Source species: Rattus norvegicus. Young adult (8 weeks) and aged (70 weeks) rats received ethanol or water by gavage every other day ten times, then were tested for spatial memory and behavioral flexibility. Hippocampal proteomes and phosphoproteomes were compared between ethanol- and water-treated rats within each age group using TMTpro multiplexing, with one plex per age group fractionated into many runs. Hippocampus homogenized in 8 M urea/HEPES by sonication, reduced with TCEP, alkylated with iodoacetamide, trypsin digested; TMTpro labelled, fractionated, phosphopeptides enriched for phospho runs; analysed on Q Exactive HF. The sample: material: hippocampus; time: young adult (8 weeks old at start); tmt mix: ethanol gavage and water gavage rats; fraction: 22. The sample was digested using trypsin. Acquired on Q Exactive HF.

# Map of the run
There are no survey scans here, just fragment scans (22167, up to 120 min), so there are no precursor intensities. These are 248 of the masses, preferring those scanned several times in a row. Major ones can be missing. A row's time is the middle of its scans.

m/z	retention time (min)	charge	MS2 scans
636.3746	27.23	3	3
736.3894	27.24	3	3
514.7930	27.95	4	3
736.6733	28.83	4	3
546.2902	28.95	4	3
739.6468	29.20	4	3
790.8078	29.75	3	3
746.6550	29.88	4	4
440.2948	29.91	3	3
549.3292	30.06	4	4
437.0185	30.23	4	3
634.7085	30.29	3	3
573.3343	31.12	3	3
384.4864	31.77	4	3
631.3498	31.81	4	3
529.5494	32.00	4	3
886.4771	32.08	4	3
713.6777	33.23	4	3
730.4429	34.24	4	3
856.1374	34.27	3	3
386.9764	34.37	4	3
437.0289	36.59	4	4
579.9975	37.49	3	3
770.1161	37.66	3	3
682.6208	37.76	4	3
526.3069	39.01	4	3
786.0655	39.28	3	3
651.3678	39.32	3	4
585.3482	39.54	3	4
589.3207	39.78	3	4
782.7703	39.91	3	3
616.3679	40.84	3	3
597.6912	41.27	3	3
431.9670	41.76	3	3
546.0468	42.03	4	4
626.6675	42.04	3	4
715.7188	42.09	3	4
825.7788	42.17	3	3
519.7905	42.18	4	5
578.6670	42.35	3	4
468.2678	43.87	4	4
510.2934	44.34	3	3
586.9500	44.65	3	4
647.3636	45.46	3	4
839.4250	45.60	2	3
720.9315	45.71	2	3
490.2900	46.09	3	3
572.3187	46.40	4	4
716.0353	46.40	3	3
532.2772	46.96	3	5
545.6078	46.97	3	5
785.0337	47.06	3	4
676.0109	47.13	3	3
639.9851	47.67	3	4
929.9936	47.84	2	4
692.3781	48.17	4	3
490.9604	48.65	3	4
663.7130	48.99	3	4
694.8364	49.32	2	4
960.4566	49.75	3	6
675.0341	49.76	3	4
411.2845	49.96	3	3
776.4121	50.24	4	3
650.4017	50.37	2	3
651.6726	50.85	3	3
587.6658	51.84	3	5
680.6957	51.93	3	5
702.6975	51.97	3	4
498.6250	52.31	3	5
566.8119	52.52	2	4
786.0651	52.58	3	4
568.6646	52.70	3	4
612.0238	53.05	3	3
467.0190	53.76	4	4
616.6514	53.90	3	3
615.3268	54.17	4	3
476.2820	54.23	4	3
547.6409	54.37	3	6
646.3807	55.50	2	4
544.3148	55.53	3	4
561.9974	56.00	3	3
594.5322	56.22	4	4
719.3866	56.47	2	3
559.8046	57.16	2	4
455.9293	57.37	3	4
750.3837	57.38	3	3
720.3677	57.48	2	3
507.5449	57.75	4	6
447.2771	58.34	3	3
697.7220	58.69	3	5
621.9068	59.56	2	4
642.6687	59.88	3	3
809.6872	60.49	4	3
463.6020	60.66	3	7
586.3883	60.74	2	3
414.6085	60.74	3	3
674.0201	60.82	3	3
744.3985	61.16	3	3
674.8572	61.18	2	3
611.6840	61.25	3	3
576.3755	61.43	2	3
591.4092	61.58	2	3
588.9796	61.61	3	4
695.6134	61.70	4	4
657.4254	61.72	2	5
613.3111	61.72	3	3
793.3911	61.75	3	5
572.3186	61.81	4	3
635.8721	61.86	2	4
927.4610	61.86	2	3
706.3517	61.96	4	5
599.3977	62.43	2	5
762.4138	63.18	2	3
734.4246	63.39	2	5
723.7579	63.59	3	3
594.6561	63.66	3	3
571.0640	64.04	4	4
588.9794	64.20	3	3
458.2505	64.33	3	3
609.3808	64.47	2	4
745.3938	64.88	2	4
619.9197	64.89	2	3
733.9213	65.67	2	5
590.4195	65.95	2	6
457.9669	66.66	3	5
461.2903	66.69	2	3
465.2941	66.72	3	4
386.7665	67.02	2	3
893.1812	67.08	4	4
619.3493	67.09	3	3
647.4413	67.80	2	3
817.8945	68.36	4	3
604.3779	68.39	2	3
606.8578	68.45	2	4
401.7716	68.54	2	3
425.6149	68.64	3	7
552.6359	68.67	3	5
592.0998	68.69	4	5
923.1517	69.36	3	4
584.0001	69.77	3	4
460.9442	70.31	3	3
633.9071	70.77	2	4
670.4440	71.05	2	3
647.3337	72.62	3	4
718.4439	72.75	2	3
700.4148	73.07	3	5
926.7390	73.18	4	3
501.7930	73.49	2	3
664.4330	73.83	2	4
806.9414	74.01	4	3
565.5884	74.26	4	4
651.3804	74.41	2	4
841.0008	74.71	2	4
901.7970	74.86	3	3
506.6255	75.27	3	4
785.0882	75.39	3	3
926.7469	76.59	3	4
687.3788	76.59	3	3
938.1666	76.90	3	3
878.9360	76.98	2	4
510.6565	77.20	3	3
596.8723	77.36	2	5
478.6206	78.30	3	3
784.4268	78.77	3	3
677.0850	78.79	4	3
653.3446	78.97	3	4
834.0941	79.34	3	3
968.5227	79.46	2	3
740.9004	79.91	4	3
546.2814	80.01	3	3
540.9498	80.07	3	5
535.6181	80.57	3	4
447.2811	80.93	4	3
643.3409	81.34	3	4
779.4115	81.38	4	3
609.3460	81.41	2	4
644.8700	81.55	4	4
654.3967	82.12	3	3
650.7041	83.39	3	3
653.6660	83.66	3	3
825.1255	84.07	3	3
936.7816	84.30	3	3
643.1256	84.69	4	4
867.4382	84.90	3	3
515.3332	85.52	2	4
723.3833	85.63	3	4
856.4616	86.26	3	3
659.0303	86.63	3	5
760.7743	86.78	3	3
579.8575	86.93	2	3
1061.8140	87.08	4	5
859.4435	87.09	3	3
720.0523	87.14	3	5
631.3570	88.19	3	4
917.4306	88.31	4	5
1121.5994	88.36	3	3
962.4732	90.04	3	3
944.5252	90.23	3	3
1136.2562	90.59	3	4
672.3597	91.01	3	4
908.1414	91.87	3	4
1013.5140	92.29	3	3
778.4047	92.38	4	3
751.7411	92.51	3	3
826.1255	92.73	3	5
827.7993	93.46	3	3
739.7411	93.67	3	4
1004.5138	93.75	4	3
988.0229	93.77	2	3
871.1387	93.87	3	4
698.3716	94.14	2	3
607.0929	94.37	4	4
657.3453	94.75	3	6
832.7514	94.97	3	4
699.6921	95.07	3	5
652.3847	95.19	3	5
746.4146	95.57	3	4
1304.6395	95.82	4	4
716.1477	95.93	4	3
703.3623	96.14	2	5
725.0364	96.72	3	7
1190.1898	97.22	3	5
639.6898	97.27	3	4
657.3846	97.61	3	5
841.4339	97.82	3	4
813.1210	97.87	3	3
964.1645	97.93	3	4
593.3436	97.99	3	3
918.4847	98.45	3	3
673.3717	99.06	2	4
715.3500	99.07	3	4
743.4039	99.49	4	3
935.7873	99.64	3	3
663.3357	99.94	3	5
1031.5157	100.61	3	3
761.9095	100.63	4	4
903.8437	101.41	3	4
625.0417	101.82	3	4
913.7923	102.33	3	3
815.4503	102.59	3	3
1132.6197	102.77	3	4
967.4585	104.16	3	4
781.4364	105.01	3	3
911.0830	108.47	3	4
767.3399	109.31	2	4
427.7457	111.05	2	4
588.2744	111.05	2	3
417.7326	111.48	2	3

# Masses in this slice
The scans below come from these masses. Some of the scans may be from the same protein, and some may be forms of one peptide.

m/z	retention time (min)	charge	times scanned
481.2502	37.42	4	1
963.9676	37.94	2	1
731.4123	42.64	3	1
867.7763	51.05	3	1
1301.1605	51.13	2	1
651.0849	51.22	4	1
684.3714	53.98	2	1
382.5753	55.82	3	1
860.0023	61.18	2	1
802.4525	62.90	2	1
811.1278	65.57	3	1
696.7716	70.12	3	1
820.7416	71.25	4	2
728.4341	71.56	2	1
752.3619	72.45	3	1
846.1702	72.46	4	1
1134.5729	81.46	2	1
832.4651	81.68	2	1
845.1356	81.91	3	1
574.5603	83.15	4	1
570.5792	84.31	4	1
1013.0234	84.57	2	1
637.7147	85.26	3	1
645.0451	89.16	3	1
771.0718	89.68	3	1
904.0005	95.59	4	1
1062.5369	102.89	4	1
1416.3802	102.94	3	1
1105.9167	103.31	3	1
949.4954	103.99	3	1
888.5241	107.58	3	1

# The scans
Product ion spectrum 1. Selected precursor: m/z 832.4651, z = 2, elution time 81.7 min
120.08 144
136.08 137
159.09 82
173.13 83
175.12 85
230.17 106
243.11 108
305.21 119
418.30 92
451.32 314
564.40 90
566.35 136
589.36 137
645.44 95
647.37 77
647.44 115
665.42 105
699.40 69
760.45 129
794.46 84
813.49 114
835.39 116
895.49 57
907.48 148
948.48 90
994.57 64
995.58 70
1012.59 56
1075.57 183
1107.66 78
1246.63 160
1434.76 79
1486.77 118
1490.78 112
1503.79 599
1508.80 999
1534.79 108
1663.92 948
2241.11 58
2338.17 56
Proposed sequence: [TMTpro]-LGNPFLTQWQR (probable, 90%)
Identified fragments: p+ 1663.92, y8+ 1075.57, y10+ 1246.63, immonium F 120.08, b3+ 589.36, whole tag 305.21, b1+ 418.30, y1+ 175.12, immonium W 159.09

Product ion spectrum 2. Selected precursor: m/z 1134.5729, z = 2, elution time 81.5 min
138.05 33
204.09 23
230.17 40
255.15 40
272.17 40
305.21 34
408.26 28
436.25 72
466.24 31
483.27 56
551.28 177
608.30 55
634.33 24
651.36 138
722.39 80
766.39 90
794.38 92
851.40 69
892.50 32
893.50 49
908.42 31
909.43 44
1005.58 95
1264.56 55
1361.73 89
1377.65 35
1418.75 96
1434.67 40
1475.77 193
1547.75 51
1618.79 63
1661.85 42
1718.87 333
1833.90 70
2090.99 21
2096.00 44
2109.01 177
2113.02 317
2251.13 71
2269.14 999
Proposed sequence: [TMTpro]-MDGWGGPEELGLAPAPNPR (confident, 99%)
Identified fragments: b2+ 551.28, y6+ 651.36, y10+ 1005.58, b4+ 794.38, a4+ 766.39, y7+ 722.39, b1+ 436.25, b5+ 851.40, y4+ 483.27, b3+ 608.30, y2+ 272.17, y2-NH3+ 255.15, whole tag 305.21, y9+ 892.50, b6+ 908.42, y4-NH3+ 466.24, a1+ 408.26, y6-NH3+ 634.33

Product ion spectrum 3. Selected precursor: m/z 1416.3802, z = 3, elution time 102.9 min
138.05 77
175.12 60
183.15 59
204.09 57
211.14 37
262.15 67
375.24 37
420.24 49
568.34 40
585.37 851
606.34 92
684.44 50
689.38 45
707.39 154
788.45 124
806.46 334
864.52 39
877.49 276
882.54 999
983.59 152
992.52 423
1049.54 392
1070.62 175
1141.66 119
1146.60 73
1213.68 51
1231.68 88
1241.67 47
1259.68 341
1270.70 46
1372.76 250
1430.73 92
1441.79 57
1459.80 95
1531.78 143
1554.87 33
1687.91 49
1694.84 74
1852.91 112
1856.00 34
Proposed sequence: [TMTpro]-DSVTVADGPILSLDSVTFDSAGTYTC[Carbamidomethyl]EASTPTVPLLSR (confident, 99%)
Identified fragments: y8+ 882.54, y5+ 585.37, b7+ 992.52, b8+ 1049.54, b10+ 1259.68, b5+ 806.46, b6+ 877.49, b11+ 1372.76, y10+ 1070.62, b4+ 707.39, y9+ 983.59, y14+ 1531.78, b5-H2O+ 788.45, y11+ 1141.66, y17+ 1852.91, b12+ 1459.80, b3+ 606.34, y13+ 1430.73, a10+ 1231.68, y15+ 1694.84, b9+ 1146.60, y2+ 262.15, y1+ 175.12, int PI-CO 183.15, b12-H2O+ 1441.79, y6+ 684.44, b14+ 1687.91, b1+ 420.24, b10-H2O+ 1241.67, y12+ 1270.70, b4-H2O+ 689.38, y5-NH3+ 568.34, y8-H2O+ 864.52, y3+ 375.24, int PI 211.14, b16-H2O+ 1856.00, b13-H2O+ 1554.87

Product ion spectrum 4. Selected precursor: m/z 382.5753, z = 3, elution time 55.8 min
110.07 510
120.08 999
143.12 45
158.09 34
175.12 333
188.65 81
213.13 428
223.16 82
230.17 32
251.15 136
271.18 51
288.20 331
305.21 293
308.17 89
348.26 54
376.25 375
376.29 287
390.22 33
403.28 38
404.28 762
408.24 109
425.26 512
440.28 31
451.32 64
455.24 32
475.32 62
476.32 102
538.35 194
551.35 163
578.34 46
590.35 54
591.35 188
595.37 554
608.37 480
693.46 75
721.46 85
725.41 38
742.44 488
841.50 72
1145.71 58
Proposed sequence: [TMTpro]-VFGLHLR (confident, 99%)
Identified fragments: immonium F 120.08, b1+ 404.28, y5+ 595.37, y3+ 425.26, immonium H 110.07, y6+ 742.44, b3+ 608.37, y3++ 213.13, y1+ 175.12, y2+ 288.20, whole tag 305.21, a1+ 376.29, y4+ 538.35, b2+ 551.35, int LH 251.15, y3-NH3+ 408.24, int GLH 308.17, b4+ 721.46, int LH-CO 223.16, a4+ 693.46, p+ 1145.71, y2-NH3+ 271.18, y5-NH3+ 578.34, y6-NH3+ 725.41, y1-NH3+ 158.09, int FGLH 455.24

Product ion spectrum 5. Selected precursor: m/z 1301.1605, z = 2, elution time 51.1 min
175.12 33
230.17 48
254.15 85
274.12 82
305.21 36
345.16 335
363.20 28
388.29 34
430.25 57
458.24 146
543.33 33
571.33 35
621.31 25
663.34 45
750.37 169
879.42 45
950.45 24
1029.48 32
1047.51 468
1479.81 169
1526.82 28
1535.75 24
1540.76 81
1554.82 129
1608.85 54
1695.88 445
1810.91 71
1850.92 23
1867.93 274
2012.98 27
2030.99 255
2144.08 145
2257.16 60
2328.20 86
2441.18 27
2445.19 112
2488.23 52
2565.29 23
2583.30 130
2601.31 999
Proposed sequence: LC[Carbamidomethyl]ALLYGDSEK[TMTpro]PAESGGSVTSR (confident, 99%)
Identified fragments: p+ 2601.31, y11+ 1047.51, y14+ 1695.88, b3+ 345.16, y16+ 1867.93, y17+ 2030.99, y8+ 750.37, y12+ 1479.81, b4+ 458.24, y18+ 2144.08, b11+ 1554.82, y20+ 2328.20, b2+ 274.12, y15+ 1810.91, y19+ 2257.16, a4+ 430.25, y13+ 1608.85, y21+ 2488.23, y7+ 663.34, y9+ 879.42, whole tag 305.21, b5+ 571.33, a5+ 543.33, y1+ 175.12, y3+ 363.20, a11+ 1526.82, y17-H2O+ 2012.98, y10+ 950.45, y16-NH3+ 1850.92

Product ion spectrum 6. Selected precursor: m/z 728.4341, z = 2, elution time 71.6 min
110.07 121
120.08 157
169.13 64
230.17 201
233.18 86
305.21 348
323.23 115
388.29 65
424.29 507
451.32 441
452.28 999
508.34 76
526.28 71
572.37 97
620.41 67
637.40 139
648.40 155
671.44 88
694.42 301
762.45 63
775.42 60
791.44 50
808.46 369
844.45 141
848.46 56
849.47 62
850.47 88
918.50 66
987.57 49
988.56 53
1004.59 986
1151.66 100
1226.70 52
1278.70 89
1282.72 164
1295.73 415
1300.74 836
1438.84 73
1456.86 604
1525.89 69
Proposed sequence: [TMTpro]-FPVNGWK[TMTpro] (confident, 99%)
Identified fragments: b1+ 452.28, y6+ 1004.59, a1+ 424.29, y1+ 451.32, y4+ 808.46, whole tag 305.21, y3+ 694.42, immonium F 120.08, b3+ 648.40, y2+ 637.40, a3+ 620.41, b4+ 762.45, y6-NH3+ isotope 988.56, y4-NH3+ 791.44, y6-NH3+ 987.57

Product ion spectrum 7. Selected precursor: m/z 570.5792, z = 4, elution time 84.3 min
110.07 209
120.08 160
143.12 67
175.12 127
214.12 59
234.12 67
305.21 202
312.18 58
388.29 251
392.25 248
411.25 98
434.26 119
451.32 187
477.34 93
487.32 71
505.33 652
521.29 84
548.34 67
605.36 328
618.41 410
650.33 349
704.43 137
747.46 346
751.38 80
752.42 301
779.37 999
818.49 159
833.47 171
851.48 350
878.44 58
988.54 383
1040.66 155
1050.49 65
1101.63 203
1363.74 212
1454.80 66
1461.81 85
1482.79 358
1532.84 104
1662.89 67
Proposed sequence: [TMTpro]-SLLEAVNFLHVNNIVHR (confident, 99%)
Identified fragments: b2+ 505.33, b3+ 618.41, y8+ 988.54, y7+ 851.48, b4+ 747.46, y6+ 752.42, b1+ 392.25, immonium H 110.07, y9+ 1101.63, whole tag 305.21, immonium F 120.08, b5+ 818.49, y1+ 175.12, y13+ 1532.84, y3+ 411.25, a2+ 477.34, y12+ 1461.81, b2-H2O+ 487.32, int VN 214.12, y2+ 312.18

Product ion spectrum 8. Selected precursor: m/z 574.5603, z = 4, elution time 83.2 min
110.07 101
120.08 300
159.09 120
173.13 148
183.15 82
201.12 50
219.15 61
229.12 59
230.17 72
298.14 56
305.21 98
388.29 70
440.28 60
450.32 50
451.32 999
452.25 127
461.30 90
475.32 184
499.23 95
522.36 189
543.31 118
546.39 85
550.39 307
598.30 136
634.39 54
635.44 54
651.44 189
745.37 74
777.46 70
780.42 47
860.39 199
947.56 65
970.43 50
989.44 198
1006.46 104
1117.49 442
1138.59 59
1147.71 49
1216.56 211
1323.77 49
Proposed sequence: FVDHVFDEQVIDSLTVK[TMTpro] (confident, 99%)
Identified fragments: y1+ 451.32, b9+ 1117.49, y2+ 550.39, immonium F 120.08, b10+ 1216.56, b7+ 860.39, b8+ 989.44, y3+ 651.44, int SL-CO 173.13, b5+ 598.30, immonium H 110.07, whole tag 305.21, b4+ 499.23, b6+ 745.37, a2+ 219.15, int ID 229.12, int SL 201.12

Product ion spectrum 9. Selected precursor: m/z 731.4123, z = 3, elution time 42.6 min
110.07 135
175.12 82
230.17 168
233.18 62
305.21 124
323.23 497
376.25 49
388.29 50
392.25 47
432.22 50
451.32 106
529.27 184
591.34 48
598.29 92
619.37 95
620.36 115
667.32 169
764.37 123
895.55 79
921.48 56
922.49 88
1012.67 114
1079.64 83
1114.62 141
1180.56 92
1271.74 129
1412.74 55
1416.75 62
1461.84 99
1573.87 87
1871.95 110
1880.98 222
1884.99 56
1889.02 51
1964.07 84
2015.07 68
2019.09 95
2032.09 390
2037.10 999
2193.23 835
Proposed sequence: [TMTpro]-SLDSVDSGDK[TMTpro]EK[TMTpro] (probable, 90%)
Identified fragments: y6+ 1271.74, whole tag 305.21, b3+ 620.36, y3+ 1012.67, y1+ 451.32, b9+ 1180.56, b6+ 921.48, b1+ 392.25

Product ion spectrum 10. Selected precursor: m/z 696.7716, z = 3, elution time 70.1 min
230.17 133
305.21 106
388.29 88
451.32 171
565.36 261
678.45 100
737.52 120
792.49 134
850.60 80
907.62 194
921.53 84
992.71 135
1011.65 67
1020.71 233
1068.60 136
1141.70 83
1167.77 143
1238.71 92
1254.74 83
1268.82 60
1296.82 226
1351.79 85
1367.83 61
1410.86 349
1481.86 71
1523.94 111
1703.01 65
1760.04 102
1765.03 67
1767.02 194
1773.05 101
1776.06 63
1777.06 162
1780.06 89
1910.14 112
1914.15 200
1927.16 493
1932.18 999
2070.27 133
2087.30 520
Proposed sequence: [TMTpro]-K[TMTpro]LGIFENLNK[TMTpro] (confident, 99%)
Identified fragments: b7+ 1410.86, y2+ 565.36, b4+ 1020.71, b6+ 1296.82, b3+ 907.62, y1+ 451.32, b5+ 1167.77, y6+ 1068.60, a4+ 992.71, y4+ 792.49, b1+ 737.52, b8+ 1523.94, whole tag 305.21, y3+ 678.45, y8+ 1238.71, y9+ 1351.79, y5+ 921.53, b2+ 850.60, a6+ 1268.82

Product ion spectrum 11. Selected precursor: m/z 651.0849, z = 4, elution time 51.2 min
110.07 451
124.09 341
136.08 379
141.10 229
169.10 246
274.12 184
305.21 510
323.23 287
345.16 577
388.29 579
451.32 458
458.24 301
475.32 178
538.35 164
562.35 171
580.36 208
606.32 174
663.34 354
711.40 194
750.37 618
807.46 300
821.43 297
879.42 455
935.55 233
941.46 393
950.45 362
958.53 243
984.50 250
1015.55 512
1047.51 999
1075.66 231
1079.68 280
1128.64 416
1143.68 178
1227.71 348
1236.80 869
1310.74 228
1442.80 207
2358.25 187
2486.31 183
The same neutral mass as scan 5, at another charge and at about the same time. Shared peaks include scan 5's b2+, b3+, b4+, y7+, y8+, y9+, y10+ and y11+.
Proposed sequence: LC[Carbamidomethyl]ALLYGDSEK[TMTpro]PAESGGSVTSR (probable, 90%)
Identified fragments: y11+ 1047.51, y8+ 750.37, b3+ 345.16, whole tag 305.21, y9+ 879.42, immonium Y 136.08, y10+ 950.45, y7+ 663.34, b4+ 458.24, b2+ 274.12, y6+ 606.32

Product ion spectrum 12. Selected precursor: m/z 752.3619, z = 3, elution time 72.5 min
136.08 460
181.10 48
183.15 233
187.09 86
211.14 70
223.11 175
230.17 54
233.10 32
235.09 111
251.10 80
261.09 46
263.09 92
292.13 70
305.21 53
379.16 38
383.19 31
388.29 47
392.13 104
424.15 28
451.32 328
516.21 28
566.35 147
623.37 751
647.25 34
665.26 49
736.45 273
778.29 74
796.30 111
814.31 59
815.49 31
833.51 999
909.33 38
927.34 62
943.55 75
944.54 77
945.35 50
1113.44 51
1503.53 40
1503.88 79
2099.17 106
Proposed sequence: MMEYGTTMVSYQPLGDK[TMTpro] (confident, 99%)
Identified fragments: y5+ 833.51, y3+ 623.37, immonium Y 136.08, y1+ 451.32, y4+ 736.45, int PL-CO 183.15, int SY-CO 223.11, y2+ 566.35, b7-H2O+ 796.30, a2+ 235.09, b3+ 392.13, b2+ 263.09, int SY 251.10, y6-NH3+ 944.54, y6-H2O+ 943.55, int YQ 292.13, int PL 211.14, b8-H2O+ 927.34, b7+ 814.31, whole tag 305.21, b10-H2O+ 1113.44, b8+ 945.35, int ME 261.09, int SYQ 379.16, int TM 233.10, y5-H2O+ 815.49, int PLGD 383.19, int MEY 424.15

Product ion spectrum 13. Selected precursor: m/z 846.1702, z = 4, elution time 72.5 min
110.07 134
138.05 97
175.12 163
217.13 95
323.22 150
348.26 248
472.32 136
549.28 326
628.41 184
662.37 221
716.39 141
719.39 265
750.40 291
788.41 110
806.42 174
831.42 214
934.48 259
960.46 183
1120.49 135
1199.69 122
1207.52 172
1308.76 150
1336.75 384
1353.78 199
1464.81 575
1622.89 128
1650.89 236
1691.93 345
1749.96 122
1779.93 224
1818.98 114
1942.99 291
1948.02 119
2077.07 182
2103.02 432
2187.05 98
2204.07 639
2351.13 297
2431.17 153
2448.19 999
Proposed sequence: [TMTpro]-DEIGSQPFTC[Carbamidomethyl]YFNQHQRPEDVLLQR (confident, 99%)
Identified fragments: y19+ 2448.19, y17+ 2204.07, y16+ 2103.02, b2+ 549.28, y18+ 2351.13, y15+ 1942.99, b4+ 719.39, b6+ 934.48, y14+ 1779.93, b3+ 662.37, y5+ 628.41, b5+ 806.42, y1+ 175.12, y19-NH3+ 2431.17, immonium H 110.07, b5-H2O+ 788.41, y17-NH3+ 2187.05

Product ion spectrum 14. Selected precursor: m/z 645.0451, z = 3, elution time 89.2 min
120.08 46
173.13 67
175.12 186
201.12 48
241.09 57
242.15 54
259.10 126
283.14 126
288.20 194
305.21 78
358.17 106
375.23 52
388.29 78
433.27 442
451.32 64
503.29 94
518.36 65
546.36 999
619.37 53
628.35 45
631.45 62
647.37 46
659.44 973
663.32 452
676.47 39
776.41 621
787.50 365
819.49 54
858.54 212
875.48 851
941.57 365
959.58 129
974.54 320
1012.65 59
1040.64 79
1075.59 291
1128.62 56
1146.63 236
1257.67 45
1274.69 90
Proposed sequence: [TMTpro]-QLLQATVVLC[Carbamidomethyl]QSLR (confident, 99%)
Identified fragments: b2+ 546.36, b3+ 659.44, y7+ 875.48, y6+ 776.41, y5+ 663.32, b1+ 433.27, b4+ 787.50, b6-H2O+ 941.57, y8+ 974.54, y9+ 1075.59, y10+ 1146.63, b5+ 858.54, y2+ 288.20, y1+ 175.12, b6+ 959.58, y4+ 503.29, y11+ 1274.69, b7-H2O+ 1040.64, whole tag 305.21, int TV-CO 173.13, a2+ 518.36, a3+ 631.45, y10-H2O+ 1128.62, int LQ 242.15, y3+ 375.23, int TV 201.12, y11-NH3+ 1257.67

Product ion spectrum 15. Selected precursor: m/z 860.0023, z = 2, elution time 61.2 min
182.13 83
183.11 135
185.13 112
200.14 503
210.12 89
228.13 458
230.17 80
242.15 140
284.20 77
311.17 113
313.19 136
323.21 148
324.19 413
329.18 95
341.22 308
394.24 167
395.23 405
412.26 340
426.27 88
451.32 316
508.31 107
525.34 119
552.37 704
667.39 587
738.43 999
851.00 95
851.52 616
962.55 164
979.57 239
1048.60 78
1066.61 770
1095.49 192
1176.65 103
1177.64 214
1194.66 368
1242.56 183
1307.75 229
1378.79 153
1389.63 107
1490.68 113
Proposed sequence: QVLALQSQLADTK[TMTpro] (confident, 99%)
Identified fragments: y4+ 738.43, y7+ 1066.61, y2+ 552.37, y5+ 851.52, y3+ 667.39, a2+ 200.14, b2+ 228.13, b3-NH3+ 324.19, b4-NH3+ 395.23, y8+ 1194.66, b4+ 412.26, y1+ 451.32, b3+ 341.22, y6+ 979.57, y9+ 1307.75, y8-NH3+ 1177.64, b4-H2O+ 394.24, y6-NH3+ 962.55, y10+ 1378.79, b3-H2O+ 323.21, int LQ 242.15, int ALQ 313.19, b5+ 525.34, int LQS-H2O 311.17, int LA 185.13, b5-NH3+ 508.31, y8-H2O+ 1176.65, p-H2O++ 851.00, int LQS 329.18, b2-H2O+ 210.12, int LALQ 426.27, y7-H2O+ 1048.60, int VLA 284.20

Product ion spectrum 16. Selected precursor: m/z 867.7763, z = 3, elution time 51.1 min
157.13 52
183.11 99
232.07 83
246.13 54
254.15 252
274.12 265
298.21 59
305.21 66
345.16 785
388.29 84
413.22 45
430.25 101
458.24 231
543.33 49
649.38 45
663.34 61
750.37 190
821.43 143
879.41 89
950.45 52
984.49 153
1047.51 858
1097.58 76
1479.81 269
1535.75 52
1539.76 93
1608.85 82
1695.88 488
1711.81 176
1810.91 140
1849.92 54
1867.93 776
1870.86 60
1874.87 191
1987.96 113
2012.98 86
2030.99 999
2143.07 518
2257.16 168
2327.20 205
The same neutral mass as scan 5, in a different charge state and at about the same time. The peaks in common include scan 5's y11+, y12+, y13+, y14+, y15+, y16+, y17+ and y19+.
Proposed sequence: LC[Carbamidomethyl]ALLYGDSEK[TMTpro]PAESGGSVTSR (confident, 99%)
Identified fragments: y17+ 2030.99, y11+ 1047.51, b3+ 345.16, y16+ 1867.93, y14+ 1695.88, y12+ 1479.81, b2+ 274.12, b4+ 458.24, y8+ 750.37, y19+ 2257.16, y15+ 1810.91, a4+ 430.25, y9+ 879.41, y17-H2O+ 2012.98, int C[Carbamidomethyl]A 232.07, y13+ 1608.85, whole tag 305.21, y7+ 663.34, int ALL 298.21, a2+ 246.13, y16-H2O+ 1849.92, y10+ 950.45, int SEK[TMTpro] 649.38

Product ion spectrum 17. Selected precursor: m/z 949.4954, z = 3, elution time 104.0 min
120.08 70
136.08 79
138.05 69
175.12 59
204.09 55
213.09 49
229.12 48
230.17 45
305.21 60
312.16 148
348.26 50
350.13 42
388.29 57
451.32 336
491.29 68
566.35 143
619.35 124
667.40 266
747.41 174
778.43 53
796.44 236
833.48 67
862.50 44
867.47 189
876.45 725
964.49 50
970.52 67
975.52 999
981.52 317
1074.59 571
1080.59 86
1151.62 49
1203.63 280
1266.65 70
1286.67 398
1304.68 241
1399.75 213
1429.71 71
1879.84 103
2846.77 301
Proposed sequence: [TMTpro]-WQQEVVETIYDAVNAETDK[TMTpro] (confident, 99%)
Identified fragments: b5+ 975.52, b4+ 876.45, b6+ 1074.59, b8-H2O+ 1286.67, y1+ 451.32, y6+ 981.52, b7+ 1203.63, y3+ 667.40, b8+ 1304.68, y4+ 796.44, b9-H2O+ 1399.75, y5+ 867.47, b3+ 747.41, y2+ 566.35, b2+ 619.35, y7+ 1080.59, immonium Y 136.08, y10+ 1429.71, y9+ 1266.65, b1+ 491.29, whole tag 305.21, y4-H2O+ 778.43, y6-NH3+ 964.49, y8+ 1151.62, int EV 229.12, int YDA 350.13

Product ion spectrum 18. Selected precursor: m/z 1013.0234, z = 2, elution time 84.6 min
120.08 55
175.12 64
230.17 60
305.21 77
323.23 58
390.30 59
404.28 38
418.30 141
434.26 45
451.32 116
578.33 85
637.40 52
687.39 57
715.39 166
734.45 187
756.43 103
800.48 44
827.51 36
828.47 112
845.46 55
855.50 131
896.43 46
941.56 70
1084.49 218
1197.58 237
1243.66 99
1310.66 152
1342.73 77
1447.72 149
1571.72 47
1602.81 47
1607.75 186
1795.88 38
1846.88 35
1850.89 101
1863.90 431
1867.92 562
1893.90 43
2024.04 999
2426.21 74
Proposed sequence: [TMTpro]-LC[Carbamidomethyl]HLLGMNVMEFTR (confident, 99%)
Identified fragments: y10+ 1197.58, y9+ 1084.49, y13+ 1607.75, b3+ 715.39, y11+ 1310.66, y12+ 1447.72, b1+ 418.30, b4+ 828.47, b8+ 1243.66, b2+ 578.33, whole tag 305.21, b9+ 1342.73, b5+ 941.56, y1+ 175.12, a1+ 390.30, a3+ 687.39, immonium F 120.08, b11+ 1602.81, y7+ 896.43, a4+ 800.48

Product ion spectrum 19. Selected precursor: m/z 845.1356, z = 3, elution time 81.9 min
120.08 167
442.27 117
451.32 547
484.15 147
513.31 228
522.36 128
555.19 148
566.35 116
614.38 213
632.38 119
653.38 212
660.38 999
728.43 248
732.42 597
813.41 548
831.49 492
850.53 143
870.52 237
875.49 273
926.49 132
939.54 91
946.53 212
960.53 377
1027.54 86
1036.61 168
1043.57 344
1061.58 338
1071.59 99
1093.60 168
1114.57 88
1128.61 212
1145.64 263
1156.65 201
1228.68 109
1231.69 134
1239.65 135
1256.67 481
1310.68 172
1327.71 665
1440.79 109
Proposed sequence: [TMTpro]-HAFPLSNGQALFAFNYK[TMTpro] (confident, 99%)
Identified fragments: b3+ 660.38, b10+ 1327.71, y1+ 451.32, b9+ 1256.67, y4+ 875.49, y3+ 728.43, b5+ 870.52, b2+ 513.31, y2+ 614.38, y5+ 946.53, b8+ 1128.61, b10-NH3+ 1310.68, y6+ 1093.60, immonium F 120.08, b9-NH3+ 1239.65, a3+ 632.38, b1+ 442.27, b11+ 1440.79, a9+ 1228.68, b7+ 1071.59, b6-H2O+ 939.54
Further peaks fit a co-eluting peptide: [TMTpro]-NLEAVETLGSTSTIC[Carbamidomethyl]SDK[TMTpro], charge 3, m/z 845.12; its peaks: y2+ 566.35, y3+ 653.38, b4+ 732.42, y4+ 813.41, b5+ 831.49, y5+ 926.49, b6+ 960.53, y6+ 1027.54, b7+ 1061.58, y7+ 1114.57, b9+ 1231.69

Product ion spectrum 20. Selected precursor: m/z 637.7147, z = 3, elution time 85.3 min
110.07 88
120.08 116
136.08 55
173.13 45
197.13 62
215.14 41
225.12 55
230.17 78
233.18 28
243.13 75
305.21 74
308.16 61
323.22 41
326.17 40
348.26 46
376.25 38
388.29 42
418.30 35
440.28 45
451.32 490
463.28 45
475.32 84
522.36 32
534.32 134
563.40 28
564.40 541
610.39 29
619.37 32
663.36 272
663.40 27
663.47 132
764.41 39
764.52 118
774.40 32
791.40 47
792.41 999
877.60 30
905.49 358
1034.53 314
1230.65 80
Proposed sequence: [TMTpro]-SAAEELELTVLK[TMTpro] (confident, 99%)
Identified fragments: b5+ 792.41, y2+ 564.40, y1+ 451.32, b6+ 905.49, b7+ 1034.53, b4+ 663.36, b3+ 534.32, y3+ 663.47, y4+ 764.52, b9-H2O+ 1230.65, int EL 243.13, whole tag 305.21, int LT-H2O 197.13, int EL-H2O 225.12, b2+ 463.28, int LT 215.14, a5+ 764.41, b5-H2O+ 774.40, y5+ 877.60

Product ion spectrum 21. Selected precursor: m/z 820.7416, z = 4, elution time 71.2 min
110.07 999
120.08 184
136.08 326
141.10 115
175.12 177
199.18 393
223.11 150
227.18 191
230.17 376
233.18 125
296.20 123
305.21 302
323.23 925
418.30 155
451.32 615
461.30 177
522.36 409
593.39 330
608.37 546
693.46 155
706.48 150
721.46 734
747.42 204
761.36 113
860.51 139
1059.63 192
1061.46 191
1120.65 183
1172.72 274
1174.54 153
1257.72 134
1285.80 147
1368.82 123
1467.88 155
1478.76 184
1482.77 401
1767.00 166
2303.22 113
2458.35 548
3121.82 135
Proposed sequence: no confident match

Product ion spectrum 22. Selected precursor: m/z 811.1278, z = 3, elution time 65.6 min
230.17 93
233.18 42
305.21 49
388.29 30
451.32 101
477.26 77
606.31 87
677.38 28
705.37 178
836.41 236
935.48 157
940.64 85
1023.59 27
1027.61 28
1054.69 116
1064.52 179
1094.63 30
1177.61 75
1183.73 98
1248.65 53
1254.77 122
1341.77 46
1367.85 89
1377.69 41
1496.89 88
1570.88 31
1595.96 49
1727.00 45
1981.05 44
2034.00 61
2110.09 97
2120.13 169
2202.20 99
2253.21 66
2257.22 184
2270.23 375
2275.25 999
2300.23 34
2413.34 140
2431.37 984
Proposed sequence: [TMTpro]-GDEVMVELAENGK[TMTpro]K[TMTpro] (confident, 99%)
Identified fragments: p+ 2431.37, b5+ 836.41, b7+ 1064.52, b4+ 705.37, b6+ 935.48, y6+ 1254.77, y4+ 1054.69, y1+ 451.32, y5+ 1183.73, y7+ 1367.85, y8+ 1496.89, b3+ 606.31, y3+ 940.64, b2+ 477.26, b8+ 1177.61, b9+ 1248.65, y9+ 1595.96, whole tag 305.21, y10+ 1727.00, b13+ 1981.05, b10+ 1377.69, a4+ 677.38

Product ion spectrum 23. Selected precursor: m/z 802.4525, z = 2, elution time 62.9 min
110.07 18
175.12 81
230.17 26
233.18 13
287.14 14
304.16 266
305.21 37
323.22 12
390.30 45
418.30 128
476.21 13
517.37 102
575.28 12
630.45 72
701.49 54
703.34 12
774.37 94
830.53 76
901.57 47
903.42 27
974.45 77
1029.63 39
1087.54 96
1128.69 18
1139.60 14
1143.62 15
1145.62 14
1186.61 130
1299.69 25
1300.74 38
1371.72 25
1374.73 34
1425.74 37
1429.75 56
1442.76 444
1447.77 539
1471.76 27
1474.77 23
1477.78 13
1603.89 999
Proposed sequence: [TMTpro]-LVIAEAQVGDER (confident, 99%)
Identified fragments: p+ 1603.89, y2+ 304.16, y11+ 1186.61, b1+ 418.30, b2+ 517.37, y10+ 1087.54, y7+ 774.37, y1+ 175.12, y9+ 974.45, b5+ 830.53, b3+ 630.45, b4+ 701.49, b6+ 901.57, a1+ 390.30, b7+ 1029.63, b10+ 1300.74, whole tag 305.21, y8+ 903.42, b8+ 1128.69, y2-NH3+ 287.14, y4+ 476.21, y5+ 575.28, y6+ 703.34

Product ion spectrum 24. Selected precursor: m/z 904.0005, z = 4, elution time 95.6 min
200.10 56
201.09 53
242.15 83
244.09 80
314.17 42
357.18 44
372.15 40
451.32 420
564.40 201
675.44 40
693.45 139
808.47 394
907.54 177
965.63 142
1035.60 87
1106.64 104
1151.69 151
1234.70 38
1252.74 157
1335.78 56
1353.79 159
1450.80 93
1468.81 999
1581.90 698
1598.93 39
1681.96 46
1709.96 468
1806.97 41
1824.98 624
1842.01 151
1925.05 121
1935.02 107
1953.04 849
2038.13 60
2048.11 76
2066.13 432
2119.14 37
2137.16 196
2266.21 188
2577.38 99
Proposed sequence: [TMTpro]-K[TMTpro]LDGETTDLQDQIAELQAQVDELK[TMTpro] (confident, 99%)
Identified fragments: b8+ 1468.81, b12+ 1953.04, b9+ 1581.90, b11+ 1824.98, b10+ 1709.96, b13+ 2066.13, y1+ 451.32, y4+ 808.47, y2+ 564.40, b14+ 2137.16, b15+ 2266.21, y5+ 907.54, b7+ 1353.79, b6+ 1252.74, b5+ 1151.69, b3+ 965.63, y3+ 693.45, a12+ 1925.05, b12-H2O+ 1935.02, y7+ 1106.64, b8-H2O+ 1450.80, y6+ 1035.60, int LQ 242.15, int QD 244.09, b13-H2O+ 2048.11, a13+ 2038.13, int QA 200.10, b7-H2O+ 1335.78, int AE 201.09, a10+ 1681.96, int DLQ 357.18, int IAE 314.17, b11-H2O+ 1806.97, int QDQ 372.15, y3-H2O+ 675.44, y8+ 1234.70, b14-H2O+ 2119.14

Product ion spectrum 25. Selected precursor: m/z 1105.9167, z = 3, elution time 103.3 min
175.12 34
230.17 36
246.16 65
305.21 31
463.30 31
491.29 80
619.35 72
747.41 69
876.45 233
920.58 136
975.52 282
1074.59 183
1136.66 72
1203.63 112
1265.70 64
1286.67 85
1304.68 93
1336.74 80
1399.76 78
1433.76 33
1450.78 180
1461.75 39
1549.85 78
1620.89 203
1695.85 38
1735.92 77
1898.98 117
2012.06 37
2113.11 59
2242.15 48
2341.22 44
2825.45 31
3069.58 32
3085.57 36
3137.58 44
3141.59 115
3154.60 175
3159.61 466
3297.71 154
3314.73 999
Relative to scan 17, the neutral mass is about 469.26 Da heavier. The peaks in common include that scan's b1+, b2+, b3+, b4+, b5+, b6+, b7+ and b8+. Shifted by that mass: that scan's y1+ to 920.58 (y5+ here), y3+ to 1136.66 (y7+ here), y4+ to 1265.70 (y8+ here), y5+ to 1336.74 (y9+ here), y6+ to 1450.78 (y10+ here).
Proposed sequence: [TMTpro]-WQQEVVETIYDAVNAETDK[TMTpro]IEAR (confident, 99%)
Identified fragments: b5+ 975.52, b4+ 876.45, y12+ 1620.89, b6+ 1074.59, y10+ 1450.78, y5+ 920.58, y14+ 1898.98, b7+ 1203.63, b8+ 1304.68, b8-H2O+ 1286.67, b1+ 491.29, y9+ 1336.74, y11+ 1549.85, b9-H2O+ 1399.76, y13+ 1735.92, b2+ 619.35, y7+ 1136.66, b3+ 747.41, y2+ 246.16, y8+ 1265.70, y16+ 2113.11, y17+ 2242.15, y18+ 2341.22, b11+ 1695.85, y15+ 2012.06, y1+ 175.12, y10-NH3+ 1433.76, a1+ 463.30, y22+ 2825.45, whole tag 305.21

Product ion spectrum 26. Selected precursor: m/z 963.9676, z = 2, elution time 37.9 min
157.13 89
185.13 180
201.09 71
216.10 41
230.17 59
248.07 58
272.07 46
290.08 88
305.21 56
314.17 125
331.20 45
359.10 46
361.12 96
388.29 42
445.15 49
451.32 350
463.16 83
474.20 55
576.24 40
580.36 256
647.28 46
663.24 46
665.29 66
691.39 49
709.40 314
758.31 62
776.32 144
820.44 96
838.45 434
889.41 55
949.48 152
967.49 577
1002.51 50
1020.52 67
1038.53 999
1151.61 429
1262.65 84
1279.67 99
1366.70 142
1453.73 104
Proposed sequence: IAEC[Carbamidomethyl]SSQLAEEEEK[TMTpro] (confident, 99%)
Identified fragments: y6+ 1038.53, y5+ 967.49, y4+ 838.45, y7+ 1151.61, y1+ 451.32, y3+ 709.40, y2+ 580.36, b2+ 185.13, y5-H2O+ 949.48, b7+ 776.32, y9+ 1366.70, b3+ 314.17, y10+ 1453.73, y8+ 1279.67, y4-H2O+ 820.44, int AEC[Carbamidomethyl] 361.12, a2+ 157.13, int EC[Carbamidomethyl] 290.08, y8-NH3+ 1262.65, int C[Carbamidomethyl]SSQ 463.16, int AE 201.09, y6-H2O+ 1020.52, b7-H2O+ 758.31, int C[Carbamidomethyl]S 248.07, whole tag 305.21, b4+ 474.20, b8+ 889.41, y3-H2O+ 691.39, int EC[Carbamidomethyl]-H2O 272.07, int SQ 216.10

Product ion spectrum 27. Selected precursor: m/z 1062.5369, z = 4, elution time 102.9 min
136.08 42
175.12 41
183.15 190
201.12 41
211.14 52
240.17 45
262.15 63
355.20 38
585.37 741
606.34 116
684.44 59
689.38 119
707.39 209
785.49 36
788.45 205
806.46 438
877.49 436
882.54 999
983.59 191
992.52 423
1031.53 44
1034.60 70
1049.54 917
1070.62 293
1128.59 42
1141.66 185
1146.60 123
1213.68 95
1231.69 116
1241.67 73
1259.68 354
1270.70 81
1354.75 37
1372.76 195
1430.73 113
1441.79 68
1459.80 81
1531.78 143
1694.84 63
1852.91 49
Same neutral mass as scan 3, in a different charge state and at about the same time. The peaks in common include that scan's y9+, y10+, y11+, y12+, y13+, y14+, y15+ and y17+.
Proposed sequence: [TMTpro]-DSVTVADGPILSLDSVTFDSAGTYTC[Carbamidomethyl]EASTPTVPLLSR (confident, 99%)
Identified fragments: y8+ 882.54, b8+ 1049.54, y5+ 585.37, b5+ 806.46, b6+ 877.49, b7+ 992.52, b10+ 1259.68, y10+ 1070.62, b4+ 707.39, b5-H2O+ 788.45, b11+ 1372.76, y9+ 983.59, int PI-CO 183.15, y11+ 1141.66, y14+ 1531.78, b9+ 1146.60, b4-H2O+ 689.38, a10+ 1231.69, b3+ 606.34, y13+ 1430.73, b12+ 1459.80, y12+ 1270.70, b10-H2O+ 1241.67, b12-H2O+ 1441.79, y2+ 262.15, y15+ 1694.84, y6+ 684.44, int PI 211.14, y17+ 1852.91, b8-H2O+ 1031.53, immonium Y 136.08, b9-H2O+ 1128.59, int VT 201.12, y1+ 175.12, b11-H2O+ 1354.75, y7+ 785.49

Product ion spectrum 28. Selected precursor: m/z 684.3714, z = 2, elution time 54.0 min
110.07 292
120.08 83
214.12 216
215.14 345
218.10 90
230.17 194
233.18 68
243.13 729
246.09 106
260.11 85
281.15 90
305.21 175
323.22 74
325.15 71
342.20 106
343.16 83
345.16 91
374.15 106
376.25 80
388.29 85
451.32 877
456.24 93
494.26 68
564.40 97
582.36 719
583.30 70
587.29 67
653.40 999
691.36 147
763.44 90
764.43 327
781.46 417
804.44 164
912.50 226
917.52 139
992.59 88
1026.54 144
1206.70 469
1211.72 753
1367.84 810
Proposed sequence: LEVNMQAMK[TMTpro] (confident, 99%)
Identified fragments: y3+ 653.40, y1+ 451.32, b2+ 243.13, y2+ 582.36, y4+ 781.46, a2+ 215.14, y4-NH3+ 764.43, y5+ 912.50, int VN 214.12, whole tag 305.21, y6+ 1026.54, int NM 246.09, int NMQ 374.15, b3+ 342.20, b4+ 456.24, int VNM 345.16, int NM-CO 218.10, y4-H2O+ 763.44, int MQ 260.11, int EVN 343.16, int EVN-H2O 325.15, b5+ 587.29

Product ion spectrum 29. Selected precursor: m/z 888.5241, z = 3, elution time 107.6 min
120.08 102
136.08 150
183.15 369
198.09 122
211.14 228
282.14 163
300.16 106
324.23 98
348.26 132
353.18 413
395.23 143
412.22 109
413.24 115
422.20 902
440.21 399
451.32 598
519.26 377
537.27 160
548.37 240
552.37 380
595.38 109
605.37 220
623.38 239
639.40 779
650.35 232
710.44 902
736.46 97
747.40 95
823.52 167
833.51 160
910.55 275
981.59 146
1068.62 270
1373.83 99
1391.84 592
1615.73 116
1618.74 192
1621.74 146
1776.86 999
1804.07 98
Proposed sequence: unidentified

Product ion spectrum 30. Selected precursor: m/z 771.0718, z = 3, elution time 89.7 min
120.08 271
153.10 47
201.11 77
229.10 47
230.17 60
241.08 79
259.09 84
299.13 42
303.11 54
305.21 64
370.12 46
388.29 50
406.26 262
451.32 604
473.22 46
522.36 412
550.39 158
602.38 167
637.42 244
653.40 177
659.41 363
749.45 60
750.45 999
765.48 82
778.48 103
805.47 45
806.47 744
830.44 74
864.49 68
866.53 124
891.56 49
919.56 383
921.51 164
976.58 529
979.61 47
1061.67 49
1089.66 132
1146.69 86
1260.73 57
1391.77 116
Proposed sequence: EEEEFNTGPLSVLTQSVK[TMTpro] (probable, 90%)
Identified fragments: y1+ 451.32, immonium F 120.08, y3+ 637.42, y2+ 550.39, y5+ 866.53, b2+ 259.09, y4+ 765.48, b2-H2O+ 241.08, whole tag 305.21, y6+ 979.61, b3-H2O+ 370.12

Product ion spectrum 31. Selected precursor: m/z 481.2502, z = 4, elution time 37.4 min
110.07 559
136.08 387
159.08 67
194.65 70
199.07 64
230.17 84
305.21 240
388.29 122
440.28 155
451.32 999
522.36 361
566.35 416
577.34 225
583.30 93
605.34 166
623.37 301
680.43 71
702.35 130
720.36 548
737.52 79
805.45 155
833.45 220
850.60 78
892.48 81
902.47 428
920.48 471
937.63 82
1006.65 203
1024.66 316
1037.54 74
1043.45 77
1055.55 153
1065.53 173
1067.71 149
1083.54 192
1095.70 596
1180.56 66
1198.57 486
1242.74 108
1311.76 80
Proposed sequence: [TMTpro]-HYDLSYDTGDK[TMTpro] (confident, 99%)
Identified fragments: y1+ 451.32, immonium H 110.07, b3+ 720.36, b7+ 1198.57, b5+ 920.48, b5-H2O+ 902.47, y2+ 566.35, immonium Y 136.08, y3+ 623.37, whole tag 305.21, a2+ 577.34, b4+ 833.45, b6+ 1083.54, b6-H2O+ 1065.53, b2+ 605.34, a4+ 805.45, a6+ 1055.55, b3-H2O+ 702.35, a5+ 892.48, int TG 159.08, b7-H2O+ 1180.56

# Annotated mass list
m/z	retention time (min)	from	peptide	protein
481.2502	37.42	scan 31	[TMTpro]-HYDLSYDTGDK[TMTpro]	Gad2
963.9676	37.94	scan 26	IAEC[Carbamidomethyl]SSQLAEEEEK[TMTpro]	Myh10
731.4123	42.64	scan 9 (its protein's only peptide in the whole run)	[TMTpro]-SLDSVDSGDK[TMTpro]EK[TMTpro]	Lats1 (rests on one peptide)
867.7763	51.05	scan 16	LC[Carbamidomethyl]ALLYGDSEK[TMTpro]PAESGGSVTSR	Gad2
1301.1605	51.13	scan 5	LC[Carbamidomethyl]ALLYGDSEK[TMTpro]PAESGGSVTSR	Gad2
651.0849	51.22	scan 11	LC[Carbamidomethyl]ALLYGDSEK[TMTpro]PAESGGSVTSR	Gad2
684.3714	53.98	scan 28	LEVNMQAMK[TMTpro]	Myh10
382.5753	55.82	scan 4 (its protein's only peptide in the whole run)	[TMTpro]-VFGLHLR	Ndn (rests on one peptide)
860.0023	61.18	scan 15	QVLALQSQLADTK[TMTpro]	Myh10
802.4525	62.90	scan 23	[TMTpro]-LVIAEAQVGDER	Bcam
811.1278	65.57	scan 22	[TMTpro]-GDEVMVELAENGK[TMTpro]K[TMTpro]	Myh10
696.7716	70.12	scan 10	[TMTpro]-K[TMTpro]LGIFENLNK[TMTpro]	Mtmr1
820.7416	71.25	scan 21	unassigned	-
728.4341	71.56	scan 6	[TMTpro]-FPVNGWK[TMTpro]	Mtmr1
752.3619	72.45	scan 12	MMEYGTTMVSYQPLGDK[TMTpro]	Gad2
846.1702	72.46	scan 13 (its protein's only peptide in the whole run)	[TMTpro]-DEIGSQPFTC[Carbamidomethyl]YFNQHQRPEDVLLQR	Kcnmb4 (rests on one peptide)
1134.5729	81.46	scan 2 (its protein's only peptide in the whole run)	[TMTpro]-MDGWGGPEELGLAPAPNPR	Shisa7 (rests on one peptide)
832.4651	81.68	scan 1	[TMTpro]-LGNPFLTQWQR	Grk3
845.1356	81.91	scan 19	[TMTpro]-HAFPLSNGQALFAFNYK[TMTpro]	Mtmr1
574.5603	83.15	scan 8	FVDHVFDEQVIDSLTVK[TMTpro]	Rpn1
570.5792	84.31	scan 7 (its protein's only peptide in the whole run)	[TMTpro]-SLLEAVNFLHVNNIVHR	Phkg2 (rests on one peptide)
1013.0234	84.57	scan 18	[TMTpro]-LC[Carbamidomethyl]HLLGMNVMEFTR	Myh10
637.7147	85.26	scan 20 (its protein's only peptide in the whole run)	[TMTpro]-SAAEELELTVLK[TMTpro]	Ctnnal1 (rests on one peptide)
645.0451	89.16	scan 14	[TMTpro]-QLLQATVVLC[Carbamidomethyl]QSLR	Sestd1
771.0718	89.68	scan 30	EEEEFNTGPLSVLTQSVK[TMTpro]	Snrpd2
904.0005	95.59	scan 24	[TMTpro]-K[TMTpro]LDGETTDLQDQIAELQAQVDELK[TMTpro]	Myh10
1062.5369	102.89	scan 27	[TMTpro]-DSVTVADGPILSLDSVTFDSAGTYTC[Carbamidomethyl]EASTPTVPLLSR	Bcam
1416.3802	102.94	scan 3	[TMTpro]-DSVTVADGPILSLDSVTFDSAGTYTC[Carbamidomethyl]EASTPTVPLLSR	Bcam
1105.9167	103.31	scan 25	[TMTpro]-WQQEVVETIYDAVNAETDK[TMTpro]IEAR	Grk3
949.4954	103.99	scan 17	[TMTpro]-WQQEVVETIYDAVNAETDK[TMTpro]	Grk3
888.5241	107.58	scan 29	unassigned	-

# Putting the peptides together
- Scans 1, 17 and 25: 3 peptides of G protein-coupled receptor kinase 3 (Grk3, P26819). These scans cover residues 517-539 and 568-578 of its 688 residues.
- Scans 3, 23 and 27: 2 peptides of Basal cell adhesion molecule (Bcam, Q9ESS6). These scans cover residues 104-115 and 394-431 of its 624 residues.
- Scans 5, 11, 12, 16 and 31: 3 peptides of Glutamate decarboxylase 2 (Gad2, Q05683). These scans cover residues 44-65, 432-442 and 537-553 of its 585 residues.
- Scans 6, 10 and 19: 3 peptides of phosphatidylinositol-3,5-bisphosphate 3-phosphatase (Mtmr1, A0A8I5Y1D5). These scans cover residues 217-243 and 246-252 of its 689 residues.
- Scans 15, 18, 22, 24, 26 and 28: 6 peptides of Myosin-10 (Myh10, Q9JLT0). These scans cover residues 55-68, 381-394, 1008-1021, 1059-1082, 1365-1377 and 1565-1573 of its 1976 residues.